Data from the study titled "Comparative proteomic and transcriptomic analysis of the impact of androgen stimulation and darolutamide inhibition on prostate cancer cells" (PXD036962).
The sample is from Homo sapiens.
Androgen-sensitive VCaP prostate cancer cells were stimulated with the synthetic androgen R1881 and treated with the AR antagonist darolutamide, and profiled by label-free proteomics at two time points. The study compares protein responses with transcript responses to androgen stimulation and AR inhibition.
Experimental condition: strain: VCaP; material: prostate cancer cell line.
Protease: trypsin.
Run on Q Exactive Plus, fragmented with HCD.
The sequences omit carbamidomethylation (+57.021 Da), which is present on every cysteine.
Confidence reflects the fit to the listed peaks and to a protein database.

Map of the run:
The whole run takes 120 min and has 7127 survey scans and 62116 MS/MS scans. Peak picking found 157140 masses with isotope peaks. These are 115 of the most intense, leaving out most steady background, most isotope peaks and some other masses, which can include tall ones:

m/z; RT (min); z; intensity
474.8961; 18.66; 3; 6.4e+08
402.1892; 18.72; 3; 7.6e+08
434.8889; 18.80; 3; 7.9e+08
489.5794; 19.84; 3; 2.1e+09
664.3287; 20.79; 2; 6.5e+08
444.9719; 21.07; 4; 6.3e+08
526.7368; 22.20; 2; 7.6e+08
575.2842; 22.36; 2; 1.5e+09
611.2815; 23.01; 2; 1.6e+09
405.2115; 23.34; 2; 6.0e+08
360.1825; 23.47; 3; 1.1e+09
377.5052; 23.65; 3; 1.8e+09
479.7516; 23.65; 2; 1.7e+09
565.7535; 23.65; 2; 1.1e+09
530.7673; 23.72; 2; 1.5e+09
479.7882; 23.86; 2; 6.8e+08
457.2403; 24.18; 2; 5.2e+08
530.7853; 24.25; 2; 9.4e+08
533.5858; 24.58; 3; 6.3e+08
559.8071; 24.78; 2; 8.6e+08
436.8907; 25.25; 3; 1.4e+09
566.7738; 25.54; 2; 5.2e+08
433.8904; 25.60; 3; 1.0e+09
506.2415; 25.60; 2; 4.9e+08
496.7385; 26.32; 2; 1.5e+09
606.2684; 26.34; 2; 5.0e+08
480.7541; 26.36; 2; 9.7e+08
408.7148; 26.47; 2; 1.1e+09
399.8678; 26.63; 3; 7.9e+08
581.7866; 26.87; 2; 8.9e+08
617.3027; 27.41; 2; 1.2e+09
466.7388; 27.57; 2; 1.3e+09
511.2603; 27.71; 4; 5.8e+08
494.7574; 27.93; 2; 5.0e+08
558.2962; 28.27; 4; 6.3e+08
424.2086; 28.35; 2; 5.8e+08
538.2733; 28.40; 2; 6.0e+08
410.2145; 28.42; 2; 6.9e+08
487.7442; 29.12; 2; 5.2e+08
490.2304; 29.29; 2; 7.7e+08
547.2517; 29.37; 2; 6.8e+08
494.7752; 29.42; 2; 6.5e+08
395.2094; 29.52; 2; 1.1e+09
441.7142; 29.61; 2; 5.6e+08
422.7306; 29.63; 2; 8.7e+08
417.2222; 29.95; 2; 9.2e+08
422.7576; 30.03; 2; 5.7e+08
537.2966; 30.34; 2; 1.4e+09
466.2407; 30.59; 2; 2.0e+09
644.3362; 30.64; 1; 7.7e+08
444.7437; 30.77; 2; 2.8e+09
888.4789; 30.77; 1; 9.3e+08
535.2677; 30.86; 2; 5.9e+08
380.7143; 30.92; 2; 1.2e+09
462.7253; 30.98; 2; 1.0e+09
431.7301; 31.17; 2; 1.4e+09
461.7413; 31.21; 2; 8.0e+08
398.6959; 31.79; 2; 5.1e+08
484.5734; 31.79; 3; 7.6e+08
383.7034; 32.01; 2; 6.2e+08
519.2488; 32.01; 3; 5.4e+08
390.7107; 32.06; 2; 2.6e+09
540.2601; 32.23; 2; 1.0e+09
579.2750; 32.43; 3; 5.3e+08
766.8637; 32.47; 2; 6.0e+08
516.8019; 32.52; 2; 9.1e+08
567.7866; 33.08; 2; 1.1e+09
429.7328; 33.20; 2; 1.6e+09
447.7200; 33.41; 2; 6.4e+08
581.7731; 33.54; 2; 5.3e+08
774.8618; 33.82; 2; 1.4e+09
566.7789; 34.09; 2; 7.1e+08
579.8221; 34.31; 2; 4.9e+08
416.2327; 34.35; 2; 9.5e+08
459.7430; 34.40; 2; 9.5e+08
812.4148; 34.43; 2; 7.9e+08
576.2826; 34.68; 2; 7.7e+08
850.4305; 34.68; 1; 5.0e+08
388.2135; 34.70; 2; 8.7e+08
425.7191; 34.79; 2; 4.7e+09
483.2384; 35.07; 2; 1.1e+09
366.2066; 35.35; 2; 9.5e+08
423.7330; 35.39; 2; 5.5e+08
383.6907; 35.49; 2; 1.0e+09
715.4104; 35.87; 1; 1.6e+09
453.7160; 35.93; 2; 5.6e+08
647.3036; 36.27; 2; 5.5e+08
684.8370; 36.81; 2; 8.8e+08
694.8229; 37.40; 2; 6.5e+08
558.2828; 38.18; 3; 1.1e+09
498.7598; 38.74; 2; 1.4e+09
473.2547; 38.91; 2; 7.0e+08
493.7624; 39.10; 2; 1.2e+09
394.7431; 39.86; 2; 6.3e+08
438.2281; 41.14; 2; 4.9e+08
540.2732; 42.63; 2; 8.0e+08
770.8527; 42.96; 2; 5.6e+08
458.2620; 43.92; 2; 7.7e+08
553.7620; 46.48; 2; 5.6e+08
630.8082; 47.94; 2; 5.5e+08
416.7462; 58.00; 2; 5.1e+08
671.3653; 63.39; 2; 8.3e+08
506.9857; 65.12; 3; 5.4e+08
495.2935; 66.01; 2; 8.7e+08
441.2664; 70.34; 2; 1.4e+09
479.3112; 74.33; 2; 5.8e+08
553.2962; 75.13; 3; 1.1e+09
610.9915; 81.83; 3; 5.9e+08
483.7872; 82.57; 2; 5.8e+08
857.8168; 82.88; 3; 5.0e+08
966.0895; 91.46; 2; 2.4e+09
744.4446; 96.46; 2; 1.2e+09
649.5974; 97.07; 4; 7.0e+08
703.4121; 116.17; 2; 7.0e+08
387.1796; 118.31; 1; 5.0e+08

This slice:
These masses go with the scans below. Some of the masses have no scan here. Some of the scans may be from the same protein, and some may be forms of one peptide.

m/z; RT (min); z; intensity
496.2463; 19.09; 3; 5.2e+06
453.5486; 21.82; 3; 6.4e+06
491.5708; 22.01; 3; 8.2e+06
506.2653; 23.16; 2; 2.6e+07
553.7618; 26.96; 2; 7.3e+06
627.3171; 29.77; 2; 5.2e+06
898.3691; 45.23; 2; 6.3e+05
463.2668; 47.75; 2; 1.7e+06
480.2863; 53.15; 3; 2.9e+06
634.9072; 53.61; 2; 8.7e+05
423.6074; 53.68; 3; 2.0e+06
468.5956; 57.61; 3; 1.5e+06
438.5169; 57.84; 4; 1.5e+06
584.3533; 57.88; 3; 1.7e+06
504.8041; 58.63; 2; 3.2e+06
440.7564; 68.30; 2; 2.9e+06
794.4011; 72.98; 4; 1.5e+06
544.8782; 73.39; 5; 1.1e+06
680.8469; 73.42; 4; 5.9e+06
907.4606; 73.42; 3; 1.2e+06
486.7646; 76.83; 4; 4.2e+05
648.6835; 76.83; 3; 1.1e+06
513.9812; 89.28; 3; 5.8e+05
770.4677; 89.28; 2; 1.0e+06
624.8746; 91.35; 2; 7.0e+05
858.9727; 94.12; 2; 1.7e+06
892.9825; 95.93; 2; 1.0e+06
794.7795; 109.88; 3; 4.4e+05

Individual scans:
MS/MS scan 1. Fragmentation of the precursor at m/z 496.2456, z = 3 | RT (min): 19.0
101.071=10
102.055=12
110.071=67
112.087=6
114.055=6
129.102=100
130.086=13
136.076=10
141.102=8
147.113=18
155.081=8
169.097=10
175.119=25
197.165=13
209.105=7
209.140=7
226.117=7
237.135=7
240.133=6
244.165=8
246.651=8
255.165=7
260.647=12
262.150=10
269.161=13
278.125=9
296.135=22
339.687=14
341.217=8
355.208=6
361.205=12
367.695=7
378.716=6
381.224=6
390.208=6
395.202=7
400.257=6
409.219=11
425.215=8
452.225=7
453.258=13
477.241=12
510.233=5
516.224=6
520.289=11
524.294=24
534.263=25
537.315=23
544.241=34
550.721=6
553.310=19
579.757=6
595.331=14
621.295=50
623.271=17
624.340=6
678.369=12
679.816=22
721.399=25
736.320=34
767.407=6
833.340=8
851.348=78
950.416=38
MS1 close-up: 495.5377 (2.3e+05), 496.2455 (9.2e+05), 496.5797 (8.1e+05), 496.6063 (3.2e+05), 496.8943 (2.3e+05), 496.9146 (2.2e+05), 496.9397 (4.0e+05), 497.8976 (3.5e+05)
Peak labels:
m/z 175.12: y1 +R
m/z 262.15: y2 +S
m/z 390.21: y3 +Q
m/z 477.24: y4 +S
m/z 534.26: y5 +G
m/z 621.30: y6 +S
m/z 736.32: y7 +D
m/z 851.35: y8 +D
m/z 950.42: y9 +V
m/z 544.24: y10++ +H
m/z 579.76: y11++ +A
m/z 623.27: y12++ +S
m/z 679.82: y13++ +L
m/z 400.26: b4
m/z 537.32: b5 +H
m/z 269.16: b5++
m/z 833.34: y8-H2O
m/z 520.29: b5-NH3
m/z 260.65: b5-NH3++
m/z 367.70: b7-NH3++
m/z 209.11: internal-AH
m/z 209.14: internal-HV-CO
m/z 237.14: internal-HV
m/z 278.13: internal-SAH-H2O
m/z 296.14: internal-SAH
m/z 395.20: internal-SAHV
m/z 409.22: internal-LSAH
m/z 101.07: Q immonium
m/z 110.07: H immonium
m/z 112.09: R-NH3 immonium
Matches:
- KLSAHVDDSGSQSR (confidence 0.99)

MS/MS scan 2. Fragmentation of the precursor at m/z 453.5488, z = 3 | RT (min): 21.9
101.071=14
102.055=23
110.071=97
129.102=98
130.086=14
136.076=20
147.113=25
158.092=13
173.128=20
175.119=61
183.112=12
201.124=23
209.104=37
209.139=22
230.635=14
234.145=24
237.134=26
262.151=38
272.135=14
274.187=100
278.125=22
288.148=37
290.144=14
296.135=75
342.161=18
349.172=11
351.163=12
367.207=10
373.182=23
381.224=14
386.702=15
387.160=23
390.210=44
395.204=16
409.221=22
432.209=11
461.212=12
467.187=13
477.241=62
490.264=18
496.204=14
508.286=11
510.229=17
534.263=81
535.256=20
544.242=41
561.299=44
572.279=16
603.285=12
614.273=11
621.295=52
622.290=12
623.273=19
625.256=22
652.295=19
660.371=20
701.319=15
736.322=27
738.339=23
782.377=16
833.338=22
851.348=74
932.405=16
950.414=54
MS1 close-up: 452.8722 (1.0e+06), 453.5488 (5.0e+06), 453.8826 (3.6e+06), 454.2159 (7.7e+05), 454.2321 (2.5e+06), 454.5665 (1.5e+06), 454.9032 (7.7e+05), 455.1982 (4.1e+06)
Relative to scan 1, the neutral mass is about 128.09 Da lighter. Recurring here: scan 1's y4, y5, y6, y7, y8, y9, y10++ and y12++. Shifted by that mass: that scan's b5 to 409.22 (b4 here).
Peak labels:
m/z 175.12: y1 +R
m/z 262.15: y2 +S
m/z 390.21: y3 +Q
m/z 477.24: y4 +S
m/z 534.26: y5 +G
m/z 621.30: y6 +S
m/z 736.32: y7 +D
m/z 851.35: y8 +D
m/z 950.41: y9 +V
m/z 544.24: y10++ +H
m/z 623.27: y12++ +SA
m/z 201.12: b2 +LS
m/z 409.22: b4 +AH
m/z 508.29: b5 +V
m/z 738.34: b7 +DD
m/z 158.09: y1-NH3
m/z 373.18: y3-NH3
m/z 603.29: y6-H2O
m/z 833.34: y8-H2O
m/z 932.41: y9-H2O
m/z 614.27: y12-H2O++
m/z 183.11: b2-H2O
m/z 173.13: a2
m/z 381.22: a4
m/z 209.10: internal-AH
m/z 209.14: internal-HV-CO
m/z 237.13: internal-HV
m/z 278.13: internal-SAH-H2O
m/z 296.14: internal-SAH
m/z 395.20: internal-SAHV
m/z 467.19: internal-HVDD
m/z 101.07: Q immonium
m/z 110.07: H immonium
Matches:
- LSAHVDDSGSQSR (confidence 0.99)

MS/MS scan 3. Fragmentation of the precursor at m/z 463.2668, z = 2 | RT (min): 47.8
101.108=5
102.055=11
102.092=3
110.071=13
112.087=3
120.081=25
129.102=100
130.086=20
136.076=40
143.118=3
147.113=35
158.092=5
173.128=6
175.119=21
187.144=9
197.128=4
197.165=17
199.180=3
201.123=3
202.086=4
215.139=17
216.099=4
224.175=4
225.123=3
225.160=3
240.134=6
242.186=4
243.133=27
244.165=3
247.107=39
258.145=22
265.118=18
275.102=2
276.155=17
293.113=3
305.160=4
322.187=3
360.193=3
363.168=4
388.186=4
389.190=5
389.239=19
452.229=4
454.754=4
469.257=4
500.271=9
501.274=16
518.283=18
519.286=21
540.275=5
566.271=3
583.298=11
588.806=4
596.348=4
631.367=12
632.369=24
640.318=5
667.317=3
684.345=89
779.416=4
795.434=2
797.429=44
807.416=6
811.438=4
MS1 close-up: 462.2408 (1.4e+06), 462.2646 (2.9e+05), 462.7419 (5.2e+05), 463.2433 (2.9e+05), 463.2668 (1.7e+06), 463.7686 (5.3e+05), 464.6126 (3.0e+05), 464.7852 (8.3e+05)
Peak labels:
m/z 175.12: y1 +R
m/z 322.19: y2 +F
m/z 469.26: y3 +F
m/z 583.30: y4 +N
m/z 684.35: y5 +T
m/z 797.43: y6 +I
m/z 242.19: b2 +KI
m/z 158.09: y1-NH3
m/z 305.16: y2-NH3
m/z 452.23: y3-NH3
m/z 566.27: y4-NH3
m/z 667.32: y5-NH3
m/z 779.42: y6-H2O
m/z 224.18: b2-H2O
m/z 225.16: b2-NH3
m/z 101.11: a1
m/z 454.75: parent-NH3++
m/z 363.17: internal-TNF
m/z 112.09: R-NH3 immonium
m/z 120.08: F immonium
Matches:
- KITNFFR (confidence 0.99)

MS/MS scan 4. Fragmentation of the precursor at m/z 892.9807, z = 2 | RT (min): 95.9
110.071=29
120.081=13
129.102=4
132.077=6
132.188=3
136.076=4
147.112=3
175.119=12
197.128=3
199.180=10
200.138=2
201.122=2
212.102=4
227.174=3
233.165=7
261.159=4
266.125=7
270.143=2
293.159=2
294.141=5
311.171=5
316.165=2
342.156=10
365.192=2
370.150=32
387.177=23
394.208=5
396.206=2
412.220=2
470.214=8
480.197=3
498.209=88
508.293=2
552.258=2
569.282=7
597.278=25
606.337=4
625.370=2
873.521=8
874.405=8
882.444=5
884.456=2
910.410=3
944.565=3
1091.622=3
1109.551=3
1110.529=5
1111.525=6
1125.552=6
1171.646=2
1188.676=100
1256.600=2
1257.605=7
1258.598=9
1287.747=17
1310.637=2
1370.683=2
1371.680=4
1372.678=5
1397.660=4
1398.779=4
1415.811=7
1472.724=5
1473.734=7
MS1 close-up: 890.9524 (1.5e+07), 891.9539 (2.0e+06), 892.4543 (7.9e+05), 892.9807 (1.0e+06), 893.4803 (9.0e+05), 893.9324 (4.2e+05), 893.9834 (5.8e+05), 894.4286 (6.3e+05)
Peak labels:
m/z 175.12: y1 +R
m/z 873.52: y7
m/z 1091.62: y9 +FA
m/z 1188.68: y10 +P
m/z 1287.75: y11 +V
m/z 1415.81: y12 +Q
m/z 370.15: b3 +[+27.9949]-GFH
m/z 498.21: b4 +Q
m/z 597.28: b5 +V
m/z 1171.65: y10-NH3
m/z 1398.78: y12-NH3
m/z 480.20: b4-H2O
m/z 342.16: a3
m/z 470.21: a4
m/z 569.28: a5
m/z 884.46: parent-NH3++
m/z 197.13: internal-VP
m/z 233.17: internal-FI-CO
m/z 261.16: internal-FI
m/z 266.13: internal-HQ
m/z 316.17: internal-PFA
m/z 365.19: internal-HQV
m/z 625.37: internal-PFAPIV
m/z 110.07: H immonium
m/z 120.08: F immonium
Matches:
- [+27.9949]-GFHQVPFAPIVFIER (confidence 0.85)

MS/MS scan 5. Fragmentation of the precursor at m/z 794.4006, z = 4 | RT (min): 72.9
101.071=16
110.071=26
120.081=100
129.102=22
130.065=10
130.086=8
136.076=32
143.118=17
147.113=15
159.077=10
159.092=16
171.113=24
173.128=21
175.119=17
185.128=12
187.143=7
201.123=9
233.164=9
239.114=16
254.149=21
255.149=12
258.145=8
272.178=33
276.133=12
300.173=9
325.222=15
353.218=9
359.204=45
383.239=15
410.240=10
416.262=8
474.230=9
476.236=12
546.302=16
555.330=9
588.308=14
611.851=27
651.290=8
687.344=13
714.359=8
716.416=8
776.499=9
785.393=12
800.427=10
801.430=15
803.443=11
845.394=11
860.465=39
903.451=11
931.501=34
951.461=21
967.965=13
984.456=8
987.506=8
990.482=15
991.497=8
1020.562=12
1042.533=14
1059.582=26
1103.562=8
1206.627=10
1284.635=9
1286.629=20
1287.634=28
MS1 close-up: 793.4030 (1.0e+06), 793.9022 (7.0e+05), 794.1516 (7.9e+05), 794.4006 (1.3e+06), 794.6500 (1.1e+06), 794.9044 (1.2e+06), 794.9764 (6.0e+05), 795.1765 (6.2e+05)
Peak labels:
m/z 147.11: y1 +K
m/z 383.24: y3 +HV
m/z 546.30: y4 +Y
m/z 716.42: y6 +GI
m/z 803.44: y7 +S
m/z 860.47: y8 +G
m/z 931.50: y9 +A
m/z 1206.63: y11 +FQ
m/z 171.11: b2 +IG
m/z 129.10: y1-H2O
m/z 130.09: y1-NH3
m/z 1042.53: y10-NH3
m/z 254.15: b3-H2O
m/z 353.22: b4-H2O
m/z 410.24: b5-H2O
m/z 845.39: b17-H2O++
m/z 143.12: a2
m/z 258.15: internal-GTV
m/z 101.07: Q immonium
m/z 110.07: H immonium
m/z 120.08: F immonium
m/z 136.08: Y immonium
Matches:
- IGTVGIASYDYHQGSGTFLFQAGSGIYHVK selected as M+1 (confidence 0.90)

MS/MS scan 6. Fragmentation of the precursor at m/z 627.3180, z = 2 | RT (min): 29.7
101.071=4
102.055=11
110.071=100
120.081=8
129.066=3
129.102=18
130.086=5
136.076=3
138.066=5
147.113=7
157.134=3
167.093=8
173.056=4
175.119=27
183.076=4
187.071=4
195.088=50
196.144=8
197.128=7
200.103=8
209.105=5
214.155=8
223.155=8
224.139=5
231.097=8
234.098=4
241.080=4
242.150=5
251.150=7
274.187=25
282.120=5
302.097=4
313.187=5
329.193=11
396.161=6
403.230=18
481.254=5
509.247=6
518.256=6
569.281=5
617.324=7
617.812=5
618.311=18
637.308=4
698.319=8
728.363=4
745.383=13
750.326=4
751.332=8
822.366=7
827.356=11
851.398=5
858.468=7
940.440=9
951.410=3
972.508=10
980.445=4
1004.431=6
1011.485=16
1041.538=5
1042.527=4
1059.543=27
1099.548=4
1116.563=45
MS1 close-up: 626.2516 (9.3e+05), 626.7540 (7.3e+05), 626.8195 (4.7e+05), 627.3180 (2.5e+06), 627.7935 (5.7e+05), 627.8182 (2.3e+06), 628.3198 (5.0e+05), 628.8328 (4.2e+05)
Peak labels:
m/z 175.12: y1 +R
m/z 274.19: y2 +V
m/z 403.23: y3 +E
m/z 518.26: y4 +D
m/z 617.32: y5 +V
m/z 745.38: y6 +Q
m/z 858.47: y7 +I
m/z 972.51: y8 +N
m/z 1059.54: y9 +S
m/z 1116.56: y10 +G
m/z 195.09: b2 +HG
m/z 282.12: b3 +S
m/z 396.16: b4 +N
m/z 509.25: b5 +I
m/z 637.31: b6 +Q
m/z 851.40: b8 +VD
m/z 980.45: b9 +E
m/z 728.36: y6-NH3
m/z 1041.54: y9-H2O
m/z 1099.55: y10-NH3
m/z 167.09: a2
m/z 481.25: a5
m/z 618.31: parent-H2O++
m/z 214.16: internal-IQ-CO
m/z 242.15: internal-IQ
m/z 101.07: Q immonium
m/z 102.06: E immonium
m/z 110.07: H immonium
Matches:
- HGSNIQVDEVR (confidence 0.99)

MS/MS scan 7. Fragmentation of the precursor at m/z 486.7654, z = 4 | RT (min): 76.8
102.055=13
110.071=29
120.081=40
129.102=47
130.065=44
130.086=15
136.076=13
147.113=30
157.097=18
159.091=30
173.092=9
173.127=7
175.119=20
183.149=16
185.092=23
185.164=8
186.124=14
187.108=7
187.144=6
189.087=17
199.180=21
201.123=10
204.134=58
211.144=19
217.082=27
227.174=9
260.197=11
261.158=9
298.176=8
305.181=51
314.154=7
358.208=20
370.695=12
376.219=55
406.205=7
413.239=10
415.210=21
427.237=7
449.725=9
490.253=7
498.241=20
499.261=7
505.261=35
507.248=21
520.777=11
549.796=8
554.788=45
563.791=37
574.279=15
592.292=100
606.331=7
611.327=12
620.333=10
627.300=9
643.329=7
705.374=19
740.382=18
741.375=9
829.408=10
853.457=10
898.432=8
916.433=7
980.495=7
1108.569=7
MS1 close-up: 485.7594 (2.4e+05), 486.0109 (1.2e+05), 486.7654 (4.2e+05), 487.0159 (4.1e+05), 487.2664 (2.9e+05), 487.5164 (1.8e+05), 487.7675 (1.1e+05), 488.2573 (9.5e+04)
Peak labels:
m/z 147.11: y1 +K
m/z 204.13: y2 +G
m/z 305.18: y3 +T
m/z 376.22: y4 +A
m/z 505.26: y5 +E
m/z 592.29: y6 +S
m/z 705.37: y7 +L
m/z 211.14: b2 +LP
m/z 298.18: b3 +S
m/z 740.38: b7
m/z 370.70: b7++
m/z 427.24: b8++ +L
m/z 563.79: b10++ +WS
m/z 620.33: b11++ +L
m/z 129.10: y1-H2O
m/z 130.09: y1-NH3
m/z 186.12: y2-H2O
m/z 187.11: y2-NH3
m/z 358.21: y4-H2O
m/z 574.28: y6-H2O
m/z 1108.57: b10-H2O
m/z 554.79: b10-H2O++
m/z 611.33: b11-H2O++
m/z 183.15: a2
m/z 157.10: internal-PS-CO
m/z 173.09: internal-AT
m/z 173.13: internal-SL-CO
m/z 185.09: internal-PS
m/z 189.09: internal-SE-CO
m/z 199.18: internal-LL-CO
m/z 201.12: internal-SL
m/z 217.08: internal-SE
m/z 227.17: internal-LL
m/z 627.30: internal-PSPAHH
m/z 102.06: E immonium
m/z 110.07: H immonium
m/z 159.09: W immonium
Matches:
- LPSPAHHLWSLLSEATGK (confidence 0.99)

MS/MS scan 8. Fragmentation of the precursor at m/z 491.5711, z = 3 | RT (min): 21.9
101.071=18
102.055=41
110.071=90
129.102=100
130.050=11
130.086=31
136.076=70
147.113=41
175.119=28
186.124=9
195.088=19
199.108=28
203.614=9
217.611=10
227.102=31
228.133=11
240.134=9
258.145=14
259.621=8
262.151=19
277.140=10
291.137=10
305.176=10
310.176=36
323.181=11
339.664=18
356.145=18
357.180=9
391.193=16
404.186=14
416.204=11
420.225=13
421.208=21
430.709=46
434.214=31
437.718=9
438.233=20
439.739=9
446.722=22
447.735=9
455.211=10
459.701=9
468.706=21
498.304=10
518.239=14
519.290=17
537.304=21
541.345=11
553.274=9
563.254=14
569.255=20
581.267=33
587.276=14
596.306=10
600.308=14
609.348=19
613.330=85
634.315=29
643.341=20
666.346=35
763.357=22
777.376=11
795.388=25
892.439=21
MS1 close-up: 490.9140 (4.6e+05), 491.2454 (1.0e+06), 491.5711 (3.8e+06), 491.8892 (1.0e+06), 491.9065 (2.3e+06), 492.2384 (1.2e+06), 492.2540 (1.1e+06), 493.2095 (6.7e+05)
Peak labels:
m/z 147.11: y1 +K
m/z 310.18: y2 +Y
m/z 438.23: y3 +Q
m/z 537.30: y4 +V
m/z 666.35: y5 +E
m/z 795.39: y6 +E
m/z 892.44: y7 +P
m/z 446.72: y7++
m/z 195.09: b2 +HG
m/z 323.18: b3 +K
m/z 581.27: b5 +EE
m/z 291.14: b5++
m/z 339.66: b6++ +P
m/z 404.19: b7++ +E
m/z 468.71: b8++ +E
m/z 518.24: b9++ +V
m/z 129.10: y1-H2O
m/z 130.09: y1-NH3
m/z 420.23: y3-H2O
m/z 421.21: y3-NH3
m/z 519.29: y4-H2O
m/z 777.38: y6-H2O
m/z 437.72: y7-H2O++
m/z 434.21: b4-H2O
m/z 217.61: b4-H2O++
m/z 563.25: b5-H2O
m/z 459.70: b8-H2O++
m/z 553.27: a5
m/z 186.12: internal-GK
m/z 199.11: internal-EP-CO
m/z 227.10: internal-EP
m/z 228.13: internal-VQ
m/z 240.13: internal-KE-H2O
m/z 258.15: internal-KE
m/z 356.15: internal-EEP
m/z 455.21: internal-PEEV
m/z 101.07: Q immonium
m/z 102.06: E immonium
m/z 110.07: H immonium
m/z 136.08: Y immonium
Matches:
- HGKEEPEEVQYK (confidence 0.99)

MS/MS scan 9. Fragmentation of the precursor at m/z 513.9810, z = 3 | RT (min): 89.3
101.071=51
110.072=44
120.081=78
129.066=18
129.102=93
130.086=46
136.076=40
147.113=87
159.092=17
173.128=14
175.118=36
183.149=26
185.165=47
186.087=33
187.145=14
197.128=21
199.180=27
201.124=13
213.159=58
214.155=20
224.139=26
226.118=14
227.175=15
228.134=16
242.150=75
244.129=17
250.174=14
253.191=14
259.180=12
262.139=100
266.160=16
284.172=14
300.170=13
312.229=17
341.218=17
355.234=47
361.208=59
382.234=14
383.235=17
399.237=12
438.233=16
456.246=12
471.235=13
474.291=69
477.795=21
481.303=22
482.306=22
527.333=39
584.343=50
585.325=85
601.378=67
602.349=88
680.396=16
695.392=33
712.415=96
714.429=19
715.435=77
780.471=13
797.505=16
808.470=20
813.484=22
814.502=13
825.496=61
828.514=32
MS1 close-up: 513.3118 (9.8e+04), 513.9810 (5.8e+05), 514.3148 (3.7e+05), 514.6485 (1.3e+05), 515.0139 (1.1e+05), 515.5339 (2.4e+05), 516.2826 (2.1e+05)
Peak labels:
m/z 147.11: y1 +K
m/z 262.14: y2 +D
m/z 361.21: y3 +V
m/z 474.29: y4 +L
m/z 602.35: y5 +Q
m/z 715.44: y6 +L
m/z 828.51: y7 +L
m/z 527.33: b4
m/z 712.42: b6 +GQ
m/z 825.50: b7 +L
m/z 129.10: y1-H2O
m/z 130.09: y1-NH3
m/z 244.13: y2-H2O
m/z 584.34: y5-H2O
m/z 585.33: y5-NH3
m/z 695.39: b6-NH3
m/z 808.47: b7-NH3
m/z 797.51: a7
m/z 185.17: internal-LV-CO
m/z 186.09: internal-GQ
m/z 199.18: internal-LL-CO
m/z 213.16: internal-LV
m/z 214.16: internal-QL-CO
m/z 227.18: internal-LL
m/z 242.15: internal-QL
m/z 300.17: internal-LW
m/z 341.22: internal-QLV
m/z 355.23: internal-QLL
m/z 399.24: internal-LWV
m/z 456.25: internal-QLVD
m/z 471.24: internal-WVGQ
m/z 101.07: Q immonium
m/z 159.09: W immonium
Matches:
- KLWVGQLLQLVDK (confidence 0.99)

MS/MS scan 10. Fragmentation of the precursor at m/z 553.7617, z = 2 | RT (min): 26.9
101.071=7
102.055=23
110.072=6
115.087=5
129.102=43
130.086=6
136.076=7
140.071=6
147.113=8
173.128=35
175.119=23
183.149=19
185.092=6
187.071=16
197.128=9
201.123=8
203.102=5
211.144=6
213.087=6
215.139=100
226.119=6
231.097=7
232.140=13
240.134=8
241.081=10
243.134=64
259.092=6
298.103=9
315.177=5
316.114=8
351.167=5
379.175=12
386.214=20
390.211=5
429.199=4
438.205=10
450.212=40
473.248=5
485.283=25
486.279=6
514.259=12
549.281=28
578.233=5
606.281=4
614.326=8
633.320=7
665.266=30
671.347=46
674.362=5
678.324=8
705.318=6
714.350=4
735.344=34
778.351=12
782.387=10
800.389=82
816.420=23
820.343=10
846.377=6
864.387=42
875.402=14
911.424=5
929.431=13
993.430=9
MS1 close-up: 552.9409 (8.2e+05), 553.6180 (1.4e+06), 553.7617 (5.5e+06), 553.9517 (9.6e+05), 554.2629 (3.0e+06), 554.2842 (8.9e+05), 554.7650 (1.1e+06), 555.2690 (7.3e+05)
Peak labels:
m/z 175.12: y1 +R
m/z 232.14: y2 +G
m/z 379.18: y3 +M[+15.9949]
m/z 450.21: y4 +A
m/z 549.28: y5 +V
m/z 678.32: y6 +E
m/z 735.34: y7 +G
m/z 864.39: y8 +E
m/z 993.43: y9 +E
m/z 243.13: b2 +LE
m/z 429.20: b4 +EG
m/z 315.18: y3-CH4SO
m/z 386.21: y4-CH4SO
m/z 485.28: y5-CH4SO
m/z 614.33: y6-CH4SO
m/z 671.35: y7-CH4SO
m/z 800.39: y8-CH4SO
m/z 846.38: y8-H2O
m/z 929.43: y9-CH4SO
m/z 215.14: a2
m/z 298.10: internal-EEG-H2O
m/z 316.11: internal-EEG
m/z 102.06: E immonium
Matches:
- LEEGEVAM[+15.9949]GR (confidence 0.99)

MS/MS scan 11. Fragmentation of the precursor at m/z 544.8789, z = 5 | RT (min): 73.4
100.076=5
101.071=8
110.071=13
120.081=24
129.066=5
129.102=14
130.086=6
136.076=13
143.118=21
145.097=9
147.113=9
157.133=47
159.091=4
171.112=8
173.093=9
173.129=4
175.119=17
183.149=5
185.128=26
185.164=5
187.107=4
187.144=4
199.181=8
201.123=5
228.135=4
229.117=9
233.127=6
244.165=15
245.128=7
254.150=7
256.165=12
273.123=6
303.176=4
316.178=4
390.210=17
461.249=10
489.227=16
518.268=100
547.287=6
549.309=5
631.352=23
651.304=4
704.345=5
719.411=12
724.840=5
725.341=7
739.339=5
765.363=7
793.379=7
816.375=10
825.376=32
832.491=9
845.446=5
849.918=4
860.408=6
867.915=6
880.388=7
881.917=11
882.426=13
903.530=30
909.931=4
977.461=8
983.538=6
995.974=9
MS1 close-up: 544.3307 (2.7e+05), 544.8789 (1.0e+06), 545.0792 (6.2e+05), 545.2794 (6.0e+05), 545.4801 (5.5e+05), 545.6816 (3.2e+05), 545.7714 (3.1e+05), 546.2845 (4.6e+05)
Peak labels:
m/z 175.12: y1 +R
m/z 303.18: y2 +Q
m/z 390.21: y3 +S
m/z 461.25: y4 +A
m/z 518.27: y5 +G
m/z 631.35: y6 +L
m/z 316.18: y6++
m/z 845.45: y8 +DV
m/z 173.09: b2 +AT
m/z 651.30: b11++
m/z 724.84: b12++ +F
m/z 825.38: b14++ +SN
m/z 881.92: b15++ +I
m/z 995.97: b17++ +LD
m/z 254.15: b3-H2O
m/z 816.38: b14-H2O++
m/z 145.10: a2
m/z 244.17: a3
m/z 129.07: internal-GA
m/z 143.12: internal-LG-CO
m/z 171.11: internal-LG
m/z 173.13: internal-TV-CO
m/z 201.12: internal-TV
m/z 228.14: internal-NI
m/z 229.12: internal-LD
m/z 101.07: Q immonium
m/z 110.07: H immonium
m/z 120.08: F immonium
m/z 725.34: b12++ isotope
m/z 882.43: b15++ isotope
Matches:
- ATVTQM[+15.9949]EHHHLFSNILDVLGASQR (confidence 0.99)

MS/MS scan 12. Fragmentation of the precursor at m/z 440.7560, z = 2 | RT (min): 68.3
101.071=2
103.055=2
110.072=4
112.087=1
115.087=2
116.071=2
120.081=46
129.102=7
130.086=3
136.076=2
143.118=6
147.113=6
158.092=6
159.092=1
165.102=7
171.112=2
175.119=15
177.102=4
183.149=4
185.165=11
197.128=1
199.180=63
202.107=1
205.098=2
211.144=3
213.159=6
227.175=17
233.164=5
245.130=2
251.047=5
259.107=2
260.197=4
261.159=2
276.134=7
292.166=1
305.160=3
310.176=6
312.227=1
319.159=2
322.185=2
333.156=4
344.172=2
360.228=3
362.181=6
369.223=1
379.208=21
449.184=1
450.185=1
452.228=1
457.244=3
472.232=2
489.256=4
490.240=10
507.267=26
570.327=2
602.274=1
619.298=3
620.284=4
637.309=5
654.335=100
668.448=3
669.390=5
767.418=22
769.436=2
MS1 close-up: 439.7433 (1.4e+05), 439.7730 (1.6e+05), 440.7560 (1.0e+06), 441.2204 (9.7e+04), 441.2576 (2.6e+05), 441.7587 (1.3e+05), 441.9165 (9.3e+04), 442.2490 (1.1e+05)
Peak labels:
m/z 175.12: y1 +R
m/z 322.19: y2 +F
m/z 379.21: y3 +G
m/z 507.27: y4 +Q
m/z 654.34: y5 +F
m/z 767.42: y6 +L
m/z 227.18: b2 +LL
m/z 158.09: y1-NH3
m/z 305.16: y2-NH3
m/z 362.18: y3-NH3
m/z 489.26: y4-H2O
m/z 490.24: y4-NH3
m/z 637.31: y5-NH3
m/z 319.16: y5-NH3++
m/z 199.18: a2
m/z 177.10: internal-GF-CO
m/z 205.10: internal-GF
m/z 233.16: internal-LF-CO
m/z 261.16: internal-LF
m/z 276.13: internal-FQ
m/z 333.16: internal-FQG
m/z 101.07: Q immonium
m/z 112.09: R-NH3 immonium
m/z 120.08: F immonium
Matches:
- LLFQGFR (confidence 0.99)

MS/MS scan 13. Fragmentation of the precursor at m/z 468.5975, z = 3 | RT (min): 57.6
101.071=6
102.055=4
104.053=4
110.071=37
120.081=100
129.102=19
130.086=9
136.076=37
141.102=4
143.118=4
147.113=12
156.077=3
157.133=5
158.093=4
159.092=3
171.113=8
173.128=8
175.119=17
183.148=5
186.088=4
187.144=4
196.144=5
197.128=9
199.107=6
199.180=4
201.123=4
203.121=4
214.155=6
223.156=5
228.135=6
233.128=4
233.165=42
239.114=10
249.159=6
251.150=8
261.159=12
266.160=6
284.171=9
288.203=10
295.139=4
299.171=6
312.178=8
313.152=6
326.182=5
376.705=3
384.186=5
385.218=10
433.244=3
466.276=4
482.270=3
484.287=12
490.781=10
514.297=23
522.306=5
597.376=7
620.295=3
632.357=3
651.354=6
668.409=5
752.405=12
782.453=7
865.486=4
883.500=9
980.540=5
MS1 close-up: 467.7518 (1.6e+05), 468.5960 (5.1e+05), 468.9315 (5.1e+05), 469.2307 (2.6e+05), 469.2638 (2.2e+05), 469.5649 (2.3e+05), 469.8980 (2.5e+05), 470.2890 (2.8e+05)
Peak labels:
m/z 147.11: y1 +K
m/z 284.17: y2 +H
m/z 385.22: y3 +T
m/z 484.29: y4 +V
m/z 597.38: y5 +L
m/z 668.41: y6 +A
m/z 782.45: y7 +N
m/z 883.50: y8 +T
m/z 490.78: y9++ +P
m/z 261.16: b2 +FL
m/z 129.10: y1-H2O
m/z 130.09: y1-NH3
m/z 266.16: y2-H2O
m/z 466.28: y4-H2O
m/z 865.49: y8-H2O
m/z 433.24: y8-H2O++
m/z 482.27: y9-NH3++
m/z 233.17: a2
m/z 158.09: internal-NA-CO
m/z 171.11: internal-PT-CO
m/z 173.13: internal-VT-CO
m/z 186.09: internal-NA
m/z 199.11: internal-PT
m/z 201.12: internal-VT
m/z 239.11: internal-TH
m/z 295.14: internal-PTN-H2O
m/z 299.17: internal-NAL
m/z 313.15: internal-PTN
m/z 384.19: internal-PTNA
m/z 110.07: H immonium
m/z 120.08: F immonium
m/z 136.08: Y immonium
Matches:
- FLYPTNALVTHK (confidence 0.90)

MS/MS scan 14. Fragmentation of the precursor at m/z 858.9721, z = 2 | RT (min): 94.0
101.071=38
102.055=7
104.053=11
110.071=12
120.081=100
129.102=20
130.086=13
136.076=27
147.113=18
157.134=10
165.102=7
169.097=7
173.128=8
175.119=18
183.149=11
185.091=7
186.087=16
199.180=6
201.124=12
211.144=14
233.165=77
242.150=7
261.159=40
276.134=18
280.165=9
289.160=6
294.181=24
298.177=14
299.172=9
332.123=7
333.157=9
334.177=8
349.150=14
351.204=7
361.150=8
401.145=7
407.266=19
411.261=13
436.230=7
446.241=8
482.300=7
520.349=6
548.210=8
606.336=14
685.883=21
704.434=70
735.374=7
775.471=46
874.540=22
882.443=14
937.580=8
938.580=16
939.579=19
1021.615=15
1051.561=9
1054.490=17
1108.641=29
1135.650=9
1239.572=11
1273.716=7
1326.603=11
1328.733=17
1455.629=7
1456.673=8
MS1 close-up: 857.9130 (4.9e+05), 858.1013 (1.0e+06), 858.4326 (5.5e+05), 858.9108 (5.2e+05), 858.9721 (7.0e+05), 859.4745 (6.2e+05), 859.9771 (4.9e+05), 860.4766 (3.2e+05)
Peak labels:
m/z 147.11: y1 +K
m/z 294.18: y2 +F
m/z 407.27: y3 +L
m/z 520.35: y4 +I
m/z 704.43: y6 +PS
m/z 775.47: y7 +A
m/z 874.54: y8 +V
m/z 1021.62: y9 +F
m/z 1108.64: y10 +S
m/z 1328.73: y12 +GY
m/z 261.16: b2 +LF
m/z 446.24: b4 +QG
m/z 129.10: y1-H2O
m/z 130.09: y1-NH3
m/z 233.17: a2
m/z 169.10: internal-AP
m/z 173.13: internal-SI-CO
m/z 185.09: internal-PS
m/z 186.09: internal-QG
m/z 201.12: internal-SI
m/z 276.13: internal-FQ
m/z 280.17: internal-PSI-H2O
m/z 298.18: internal-PSI
m/z 333.16: internal-FQG
m/z 334.18: internal-SFV
m/z 349.15: internal-QGY
m/z 411.26: internal-PSIL
m/z 101.07: Q immonium
m/z 120.08: F immonium
m/z 136.08: Y immonium
Matches:
- LFQGYSFVAPSILFK (confidence 0.99)

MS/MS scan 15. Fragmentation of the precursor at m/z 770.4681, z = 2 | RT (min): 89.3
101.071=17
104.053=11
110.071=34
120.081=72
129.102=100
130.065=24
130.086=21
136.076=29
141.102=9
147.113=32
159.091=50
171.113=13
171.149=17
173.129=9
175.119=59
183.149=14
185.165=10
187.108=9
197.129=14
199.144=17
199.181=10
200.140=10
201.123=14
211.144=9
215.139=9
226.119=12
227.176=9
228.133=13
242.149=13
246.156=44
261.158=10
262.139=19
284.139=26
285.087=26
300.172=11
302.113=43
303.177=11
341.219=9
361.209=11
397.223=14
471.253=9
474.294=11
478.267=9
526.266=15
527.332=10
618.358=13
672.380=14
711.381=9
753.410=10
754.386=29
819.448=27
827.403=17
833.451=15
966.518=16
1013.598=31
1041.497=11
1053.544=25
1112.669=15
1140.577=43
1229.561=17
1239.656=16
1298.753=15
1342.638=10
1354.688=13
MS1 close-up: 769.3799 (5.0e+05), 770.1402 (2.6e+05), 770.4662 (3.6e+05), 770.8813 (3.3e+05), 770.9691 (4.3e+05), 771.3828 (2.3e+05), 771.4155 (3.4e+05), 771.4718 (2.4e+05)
Same neutral mass as scan 9, in a different charge state and at about the same time. Shared peaks include that scan's b4, y1, y2, y3 and y4.
Peak labels:
m/z 147.11: y1 +K
m/z 262.14: y2 +D
m/z 361.21: y3 +V
m/z 474.29: y4 +L
m/z 1013.60: y9
m/z 1112.67: y10 +V
m/z 1298.75: y11 +W
m/z 527.33: b4
m/z 129.10: y1-H2O
m/z 130.09: y1-NH3
m/z 101.07: Q immonium
m/z 159.09: W immonium
Matches:
- KLWVGQLLQLVDK (confidence 0.99)

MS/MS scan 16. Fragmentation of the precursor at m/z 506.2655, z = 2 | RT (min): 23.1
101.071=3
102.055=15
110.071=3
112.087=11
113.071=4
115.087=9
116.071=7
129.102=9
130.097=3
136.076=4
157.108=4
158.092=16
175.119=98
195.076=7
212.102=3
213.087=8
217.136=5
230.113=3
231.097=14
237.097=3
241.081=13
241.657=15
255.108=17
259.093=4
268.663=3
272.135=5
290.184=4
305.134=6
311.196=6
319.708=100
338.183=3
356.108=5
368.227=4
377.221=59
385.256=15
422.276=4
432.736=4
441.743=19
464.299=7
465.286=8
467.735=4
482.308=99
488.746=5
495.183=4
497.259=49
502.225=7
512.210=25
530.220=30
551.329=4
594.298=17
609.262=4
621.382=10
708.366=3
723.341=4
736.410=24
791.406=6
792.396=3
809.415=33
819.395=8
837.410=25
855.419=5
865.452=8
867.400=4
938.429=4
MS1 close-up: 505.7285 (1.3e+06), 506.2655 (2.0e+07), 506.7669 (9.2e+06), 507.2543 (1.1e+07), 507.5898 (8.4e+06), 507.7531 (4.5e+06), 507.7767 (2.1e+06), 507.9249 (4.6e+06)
Peak labels:
m/z 175.12: y1 +R
m/z 385.26: y3 +PL
m/z 482.31: y4 +P
m/z 241.66: y4++
m/z 319.71: y5++ +R
m/z 377.22: y6++ +D
m/z 441.74: y7++ +E
m/z 259.09: b2 +EE
m/z 530.22: b4 +DR
m/z 837.41: b7 +PPL
m/z 157.11: y1-H2O
m/z 158.09: y1-NH3
m/z 368.23: y3-NH3
m/z 464.30: y4-H2O
m/z 465.29: y4-NH3
m/z 621.38: y5-NH3
m/z 311.20: y5-NH3++
m/z 736.41: y6-NH3
m/z 865.45: y7-NH3
m/z 432.74: y7-H2O++
m/z 241.08: b2-H2O
m/z 356.11: b3-H2O
m/z 512.21: b4-H2O
m/z 609.26: b5-H2O
m/z 305.13: b5-H2O++
m/z 819.40: b7-H2O
m/z 102.06: a1
m/z 231.10: a2
m/z 502.23: a4
m/z 809.42: a7
m/z 497.26: parent-H2O++
m/z 272.14: internal-DR
m/z 112.09: R-NH3 immonium
Matches:
- EEDRPPLR (confidence 0.99)

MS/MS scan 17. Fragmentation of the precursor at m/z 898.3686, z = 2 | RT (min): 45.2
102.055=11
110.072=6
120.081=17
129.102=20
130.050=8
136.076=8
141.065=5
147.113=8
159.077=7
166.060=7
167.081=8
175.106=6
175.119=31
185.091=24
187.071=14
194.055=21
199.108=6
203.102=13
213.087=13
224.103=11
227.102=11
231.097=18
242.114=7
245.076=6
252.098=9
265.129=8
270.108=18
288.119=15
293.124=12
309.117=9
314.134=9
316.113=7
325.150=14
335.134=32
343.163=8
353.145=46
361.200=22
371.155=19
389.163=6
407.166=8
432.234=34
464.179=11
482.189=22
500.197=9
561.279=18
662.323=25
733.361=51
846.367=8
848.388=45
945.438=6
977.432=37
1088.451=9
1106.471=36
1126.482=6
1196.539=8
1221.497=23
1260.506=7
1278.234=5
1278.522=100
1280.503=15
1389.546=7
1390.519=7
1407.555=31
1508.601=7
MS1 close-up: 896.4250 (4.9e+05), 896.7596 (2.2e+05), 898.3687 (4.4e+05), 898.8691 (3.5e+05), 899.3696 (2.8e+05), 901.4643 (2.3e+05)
Peak labels:
m/z 175.12: y1 +R
m/z 361.20: y2 +W
m/z 432.23: y3 +A
m/z 561.28: y4 +E
m/z 662.32: y5 +T
m/z 733.36: y6 +A
m/z 848.39: y7 +D
m/z 977.43: y8 +E
m/z 1106.47: y9 +E
m/z 1221.50: y10 +D
m/z 1278.52: y11 +G
m/z 1407.56: y12 +E
m/z 1508.60: y13 +T
m/z 187.07: b2 +EG
m/z 288.12: b3 +T
m/z 389.16: b4 +T
m/z 1088.45: y9-H2O
m/z 1260.51: y11-H2O
m/z 1389.55: y12-H2O
m/z 270.11: b3-H2O
m/z 371.16: b4-H2O
m/z 500.20: b5-H2O
m/z 102.06: a1
m/z 159.08: a2
m/z 175.11: internal-TT-CO
m/z 185.09: internal-TT-H2O
m/z 203.10: internal-TT
m/z 213.09: internal-TE-H2O
m/z 231.10: internal-TE
m/z 245.08: internal-DE
m/z 316.11: internal-EDA
Matches:
- EGTTEGDEEDATEAWR (confidence 0.99)

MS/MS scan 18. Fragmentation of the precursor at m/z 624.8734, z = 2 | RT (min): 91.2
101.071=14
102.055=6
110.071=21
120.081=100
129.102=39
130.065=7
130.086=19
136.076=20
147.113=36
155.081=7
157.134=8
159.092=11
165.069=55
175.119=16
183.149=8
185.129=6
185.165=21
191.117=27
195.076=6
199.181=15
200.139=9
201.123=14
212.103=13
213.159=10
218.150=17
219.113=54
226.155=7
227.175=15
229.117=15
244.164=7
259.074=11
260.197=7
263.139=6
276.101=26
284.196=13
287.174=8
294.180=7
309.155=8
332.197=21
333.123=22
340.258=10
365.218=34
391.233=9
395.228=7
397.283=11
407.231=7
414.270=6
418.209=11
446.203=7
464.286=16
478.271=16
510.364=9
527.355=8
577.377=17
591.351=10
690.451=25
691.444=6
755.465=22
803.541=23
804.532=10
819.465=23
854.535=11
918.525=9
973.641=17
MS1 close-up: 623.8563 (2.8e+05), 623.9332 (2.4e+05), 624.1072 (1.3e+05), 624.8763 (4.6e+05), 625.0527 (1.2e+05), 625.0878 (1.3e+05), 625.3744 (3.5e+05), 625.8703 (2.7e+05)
Peak labels:
m/z 147.11: y1 +K
m/z 218.15: y2 +A
m/z 365.22: y3 +F
m/z 464.29: y4 +V
m/z 690.45: y6 +LL
m/z 803.54: y7 +L
m/z 973.64: y9 +GI
m/z 276.10: b2 +M[+15.9949]Q
m/z 333.12: b3 +G
m/z 446.20: b4 +I
m/z 129.10: y1-H2O
m/z 130.09: y1-NH3
m/z 200.14: y2-H2O
m/z 201.12: y2-NH3
m/z 212.10: b2-CH4SO
m/z 259.07: b2-NH3
m/z 418.21: a4
m/z 284.20: internal-GIL
m/z 340.26: internal-ILL
m/z 397.28: internal-GILL
m/z 101.07: Q immonium
m/z 120.08: F immonium
Matches:
- M[+15.9949]QGILLLVFAK (confidence 0.99)

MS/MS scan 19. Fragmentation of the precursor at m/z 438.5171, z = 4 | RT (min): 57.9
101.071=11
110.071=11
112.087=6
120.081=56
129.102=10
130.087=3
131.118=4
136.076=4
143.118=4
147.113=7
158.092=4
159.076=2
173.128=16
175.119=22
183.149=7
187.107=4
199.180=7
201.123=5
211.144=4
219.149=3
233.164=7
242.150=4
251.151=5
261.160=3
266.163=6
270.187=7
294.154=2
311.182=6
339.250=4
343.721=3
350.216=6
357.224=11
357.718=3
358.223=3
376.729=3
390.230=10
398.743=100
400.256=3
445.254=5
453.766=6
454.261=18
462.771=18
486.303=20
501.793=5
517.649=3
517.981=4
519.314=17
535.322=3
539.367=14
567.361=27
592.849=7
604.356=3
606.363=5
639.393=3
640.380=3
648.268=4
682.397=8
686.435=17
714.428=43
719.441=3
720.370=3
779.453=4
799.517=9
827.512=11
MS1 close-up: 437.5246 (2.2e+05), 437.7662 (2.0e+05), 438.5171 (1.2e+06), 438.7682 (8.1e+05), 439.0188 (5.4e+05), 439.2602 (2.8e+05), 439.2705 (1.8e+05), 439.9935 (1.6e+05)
Peak labels:
m/z 175.12: y1 +R
m/z 486.30: y4 +PLT
m/z 350.22: y6++ +GR
m/z 398.74: y7++ +P
m/z 266.16: y7+++
m/z 462.77: y8++ +Q
m/z 519.31: y9++ +L
m/z 592.85: y10++ +F
m/z 517.65: y13+++ +RPI
m/z 201.12: b2 +SL
m/z 357.22: b3 +R
m/z 567.36: b5 +PI
m/z 714.43: b6 +F
m/z 357.72: b6++
m/z 827.51: b7 +L
m/z 158.09: y1-NH3
m/z 682.40: y6-NH3
m/z 779.45: y7-NH3
m/z 390.23: y7-NH3++
m/z 453.77: y8-H2O++
m/z 454.26: y8-NH3++
m/z 640.38: y11-H2O++
m/z 173.13: a2
m/z 539.37: a5
m/z 686.44: a6
m/z 799.52: a7
m/z 183.15: internal-PI-CO
m/z 211.14: internal-PI
m/z 233.16: internal-IF-CO
m/z 242.15: internal-LQ
m/z 261.16: internal-IF
m/z 311.18: internal-PGR
m/z 101.07: Q immonium
m/z 112.09: R-NH3 immonium
m/z 120.08: F immonium
m/z 517.98: y13+++ isotope
Matches:
- SLRPIFLQPGRPLTR (confidence 0.99)

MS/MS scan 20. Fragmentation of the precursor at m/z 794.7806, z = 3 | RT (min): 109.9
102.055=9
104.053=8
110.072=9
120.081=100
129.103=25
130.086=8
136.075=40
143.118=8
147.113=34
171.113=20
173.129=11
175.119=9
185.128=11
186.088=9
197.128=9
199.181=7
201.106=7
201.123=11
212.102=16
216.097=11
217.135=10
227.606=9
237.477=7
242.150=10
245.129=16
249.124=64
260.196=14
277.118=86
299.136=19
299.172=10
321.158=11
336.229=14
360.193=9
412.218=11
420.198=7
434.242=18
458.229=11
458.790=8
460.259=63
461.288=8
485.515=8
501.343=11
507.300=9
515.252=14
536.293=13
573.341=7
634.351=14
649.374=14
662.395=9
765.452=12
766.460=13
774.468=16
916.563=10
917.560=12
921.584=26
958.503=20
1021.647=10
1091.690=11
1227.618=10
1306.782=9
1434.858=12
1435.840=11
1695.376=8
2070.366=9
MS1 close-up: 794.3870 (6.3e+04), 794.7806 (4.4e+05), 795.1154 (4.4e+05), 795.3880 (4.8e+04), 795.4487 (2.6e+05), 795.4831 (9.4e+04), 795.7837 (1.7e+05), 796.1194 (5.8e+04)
Peak labels:
m/z 147.11: y1 +K
m/z 260.20: y2 +L
m/z 501.34: y5 +AAV
m/z 921.58: y9
m/z 1091.69: y11 +AV
m/z 1306.78: y13 +SQ
m/z 1434.86: y14 +Q
m/z 774.47: y15++ +I
m/z 277.12: b2 +FE
m/z 129.10: y1-H2O
m/z 130.09: y1-NH3
m/z 765.45: y15-H2O++
m/z 249.12: a2
m/z 242.15: internal-AAV
m/z 299.14: internal-PNS
m/z 299.17: internal-QAV
m/z 412.22: internal-PNSL
m/z 102.06: E immonium
m/z 110.07: H immonium
m/z 120.08: F immonium
Matches:
- FEFPNSLIQSQAVGHLIAAVLK (confidence 0.90)

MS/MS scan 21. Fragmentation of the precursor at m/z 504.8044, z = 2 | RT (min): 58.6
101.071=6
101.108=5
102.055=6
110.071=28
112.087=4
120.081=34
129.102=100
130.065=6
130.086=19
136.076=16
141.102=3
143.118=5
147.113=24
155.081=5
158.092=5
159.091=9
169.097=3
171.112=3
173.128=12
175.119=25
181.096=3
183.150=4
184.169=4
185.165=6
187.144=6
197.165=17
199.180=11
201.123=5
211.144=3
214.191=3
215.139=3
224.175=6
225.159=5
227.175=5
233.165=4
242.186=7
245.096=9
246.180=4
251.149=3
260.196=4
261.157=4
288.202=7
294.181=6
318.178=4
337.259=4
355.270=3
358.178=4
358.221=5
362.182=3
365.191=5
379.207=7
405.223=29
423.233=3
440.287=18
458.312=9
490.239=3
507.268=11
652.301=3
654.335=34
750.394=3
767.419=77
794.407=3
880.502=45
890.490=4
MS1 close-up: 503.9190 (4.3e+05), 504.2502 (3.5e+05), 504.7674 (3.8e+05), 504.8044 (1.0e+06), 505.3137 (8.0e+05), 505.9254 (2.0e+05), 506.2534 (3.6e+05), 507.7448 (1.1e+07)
Relative to scan 12, this peptide measures about 128.10 Da heavier. Recurring here: scan 12's y1, y3, y4, y5 and y6. Moved by the same mass: scan 12's b2 to 355.27 (b3 here).
Peak labels:
m/z 175.12: y1 +R
m/z 379.21: y3 +GF
m/z 507.27: y4 +Q
m/z 654.34: y5 +F
m/z 767.42: y6 +L
m/z 880.50: y7 +L
m/z 242.19: b2 +KL
m/z 355.27: b3 +L
m/z 158.09: y1-NH3
m/z 362.18: y3-NH3
m/z 490.24: y4-NH3
m/z 750.39: y6-NH3
m/z 224.18: b2-H2O
m/z 225.16: b2-NH3
m/z 337.26: b3-H2O
m/z 101.11: a1
m/z 214.19: a2
m/z 101.07: Q immonium
m/z 112.09: R-NH3 immonium
m/z 120.08: F immonium
Matches:
- KLLFQGFR (confidence 0.99)

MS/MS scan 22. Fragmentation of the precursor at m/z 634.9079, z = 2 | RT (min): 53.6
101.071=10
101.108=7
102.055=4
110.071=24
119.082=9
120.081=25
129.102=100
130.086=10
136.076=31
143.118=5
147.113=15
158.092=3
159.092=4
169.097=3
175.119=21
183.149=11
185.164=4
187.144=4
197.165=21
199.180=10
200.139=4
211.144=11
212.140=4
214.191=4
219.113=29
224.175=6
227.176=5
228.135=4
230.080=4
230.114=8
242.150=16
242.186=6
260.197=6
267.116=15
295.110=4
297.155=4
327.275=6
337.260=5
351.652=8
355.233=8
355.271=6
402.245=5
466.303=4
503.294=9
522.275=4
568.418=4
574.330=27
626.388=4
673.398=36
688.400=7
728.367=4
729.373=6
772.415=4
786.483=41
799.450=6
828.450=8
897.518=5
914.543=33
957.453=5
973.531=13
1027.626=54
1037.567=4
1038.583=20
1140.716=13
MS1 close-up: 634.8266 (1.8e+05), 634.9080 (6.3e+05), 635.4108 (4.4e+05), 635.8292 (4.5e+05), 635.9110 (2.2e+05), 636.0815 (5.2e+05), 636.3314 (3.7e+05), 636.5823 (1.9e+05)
Peak labels:
m/z 175.12: y1 +R
m/z 402.25: y4 +GAV
m/z 503.29: y5 +T
m/z 574.33: y6 +A
m/z 673.40: y7 +V
m/z 786.48: y8 +L
m/z 914.54: y9 +Q
m/z 1027.63: y10 +L
m/z 1140.72: y11 +I
m/z 242.19: b2 +KI
m/z 355.27: b3 +L
m/z 158.09: y1-NH3
m/z 897.52: y9-NH3
m/z 224.18: b2-H2O
m/z 337.26: b3-H2O
m/z 466.30: b4-NH3
m/z 101.11: a1
m/z 214.19: a2
m/z 327.28: a3
m/z 626.39: parent-NH3++
m/z 228.14: internal-GAV
m/z 230.11: internal-ATG
m/z 355.23: internal-ILQ
m/z 101.07: Q immonium
Matches:
- KILQLVATGAVR (confidence 0.99)

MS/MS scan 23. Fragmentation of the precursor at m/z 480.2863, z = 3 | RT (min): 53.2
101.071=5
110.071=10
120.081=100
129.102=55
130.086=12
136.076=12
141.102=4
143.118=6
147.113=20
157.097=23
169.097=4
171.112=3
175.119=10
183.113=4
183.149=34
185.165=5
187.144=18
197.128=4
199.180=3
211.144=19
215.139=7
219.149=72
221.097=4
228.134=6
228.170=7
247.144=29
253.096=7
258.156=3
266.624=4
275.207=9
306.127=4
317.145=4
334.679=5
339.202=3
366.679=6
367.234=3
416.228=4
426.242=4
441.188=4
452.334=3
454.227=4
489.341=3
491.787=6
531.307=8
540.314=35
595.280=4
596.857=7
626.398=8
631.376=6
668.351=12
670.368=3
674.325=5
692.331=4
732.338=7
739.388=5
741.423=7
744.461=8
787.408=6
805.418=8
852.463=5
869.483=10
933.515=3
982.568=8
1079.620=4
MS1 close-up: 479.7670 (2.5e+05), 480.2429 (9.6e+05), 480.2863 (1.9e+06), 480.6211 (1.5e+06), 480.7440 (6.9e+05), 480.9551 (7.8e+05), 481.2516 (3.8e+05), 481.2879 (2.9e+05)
Peak labels:
m/z 147.11: y1 +K
m/z 275.21: y2 +K
m/z 489.34: y4 +TI
m/z 626.40: y5 +H
m/z 741.42: y6 +D
m/z 869.48: y7 +Q
m/z 982.57: y8 +L
m/z 491.79: y8++
m/z 1079.62: y9 +P
m/z 540.31: y9++
m/z 596.86: y10++ +L
m/z 247.14: b2 +FV
m/z 129.10: y1-H2O
m/z 130.09: y1-NH3
m/z 852.46: y7-NH3
m/z 426.24: y7-H2O++
m/z 531.31: y9-H2O++
m/z 219.15: a2
m/z 183.15: internal-LP-CO
m/z 187.14: internal-TI-CO
m/z 197.13: internal-TI-H2O
m/z 211.14: internal-LP
m/z 215.14: internal-TI
m/z 339.20: internal-PLQ
m/z 454.23: internal-PLQD
m/z 692.33: internal-PLQDHT
m/z 101.07: Q immonium
m/z 110.07: H immonium
m/z 120.08: F immonium
Matches:
- FVLPLQDHTIKK (confidence 0.99)

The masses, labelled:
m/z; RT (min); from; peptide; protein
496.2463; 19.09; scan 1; KLSAHVDDSGSQSR; FOCAD
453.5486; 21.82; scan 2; LSAHVDDSGSQSR; FOCAD
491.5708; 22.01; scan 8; HGKEEPEEVQYK; FOCAD
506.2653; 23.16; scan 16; EEDRPPLR; COPB1
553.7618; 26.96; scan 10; LEEGEVAM[+15.9949]GR; PDCD11
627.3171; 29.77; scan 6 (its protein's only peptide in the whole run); HGSNIQVDEVR; DPP8 (rests on one peptide)
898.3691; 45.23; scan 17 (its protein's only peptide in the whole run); EGTTEGDEEDATEAWR; MON1A (rests on one peptide)
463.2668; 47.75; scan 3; KITNFFR; CASP3
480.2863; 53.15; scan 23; FVLPLQDHTIKK; COPB1
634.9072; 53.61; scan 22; KILQLVATGAVR; QARS1
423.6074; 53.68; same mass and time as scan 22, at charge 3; KILQLVATGAVR; QARS1
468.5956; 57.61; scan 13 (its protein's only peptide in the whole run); FLYPTNALVTHK; CABLES2 (rests on one peptide)
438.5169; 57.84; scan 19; SLRPIFLQPGRPLTR; PDCD11
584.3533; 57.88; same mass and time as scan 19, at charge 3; SLRPIFLQPGRPLTR; PDCD11
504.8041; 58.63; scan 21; KLLFQGFR; BRAF
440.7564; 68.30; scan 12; LLFQGFR; BRAF
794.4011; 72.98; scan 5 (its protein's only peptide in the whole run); IGTVGIASYDYHQGSGTFLFQAGSGIYHVK selected as M+1; DPP8 (rests on one peptide)
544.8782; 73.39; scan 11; ATVTQM[+15.9949]EHHHLFSNILDVLGASQR; ARHGEF16
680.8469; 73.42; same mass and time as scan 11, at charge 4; ATVTQM[+15.9949]EHHHLFSNILDVLGASQR; ARHGEF16
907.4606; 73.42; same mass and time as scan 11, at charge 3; ATVTQM[+15.9949]EHHHLFSNILDVLGASQR; ARHGEF16
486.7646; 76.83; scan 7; LPSPAHHLWSLLSEATGK; FOCAD
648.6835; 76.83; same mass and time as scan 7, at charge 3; LPSPAHHLWSLLSEATGK; FOCAD
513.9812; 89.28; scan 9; KLWVGQLLQLVDK; MICAL1
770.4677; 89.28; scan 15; KLWVGQLLQLVDK; MICAL1
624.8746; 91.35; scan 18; M[+15.9949]QGILLLVFAK; INPP5K
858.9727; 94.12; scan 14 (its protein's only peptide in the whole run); LFQGYSFVAPSILFK; RPS6KA5 (rests on one peptide)
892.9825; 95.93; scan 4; [+27.9949]-GFHQVPFAPIVFIER; QARS1
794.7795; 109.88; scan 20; FEFPNSLIQSQAVGHLIAAVLK; FOCAD

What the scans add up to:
- Scans 1, 2, 7, 8 and 20: 5 peptides of Focadhesin (FOCAD, Q5VW36). These scans cover residues 9-30, 918-929, 1168-1181 and 1519-1536 of its 1801 residues.
- Scans 4 and 22: 2 peptides of Glutamine--tRNA ligase (QARS1, P47897). These scans cover residues 498-509 and 602-616 of its 775 residues.
- Scans 5 and 6: 2 peptides of Dipeptidyl peptidase 8 (DPP8, Q6V1X1). These scans cover residues 161-190 and 525-535 of its 898 residues.
- Scans 10 and 19: 2 peptides of Protein RRP5 homolog (PDCD11, Q14690). These scans cover residues 344-358 and 1227-1236 of its 1871 residues.
- Scans 12 and 21: 2 peptides of Serine/threonine-protein kinase B-raf (BRAF, P15056). These scans cover residues 253-260 of its 766 residues.
- Scans 16 and 23: 2 peptides of Coatomer subunit beta (COPB1, P53618). These scans cover residues 65-76 and 536-543 of its 953 residues.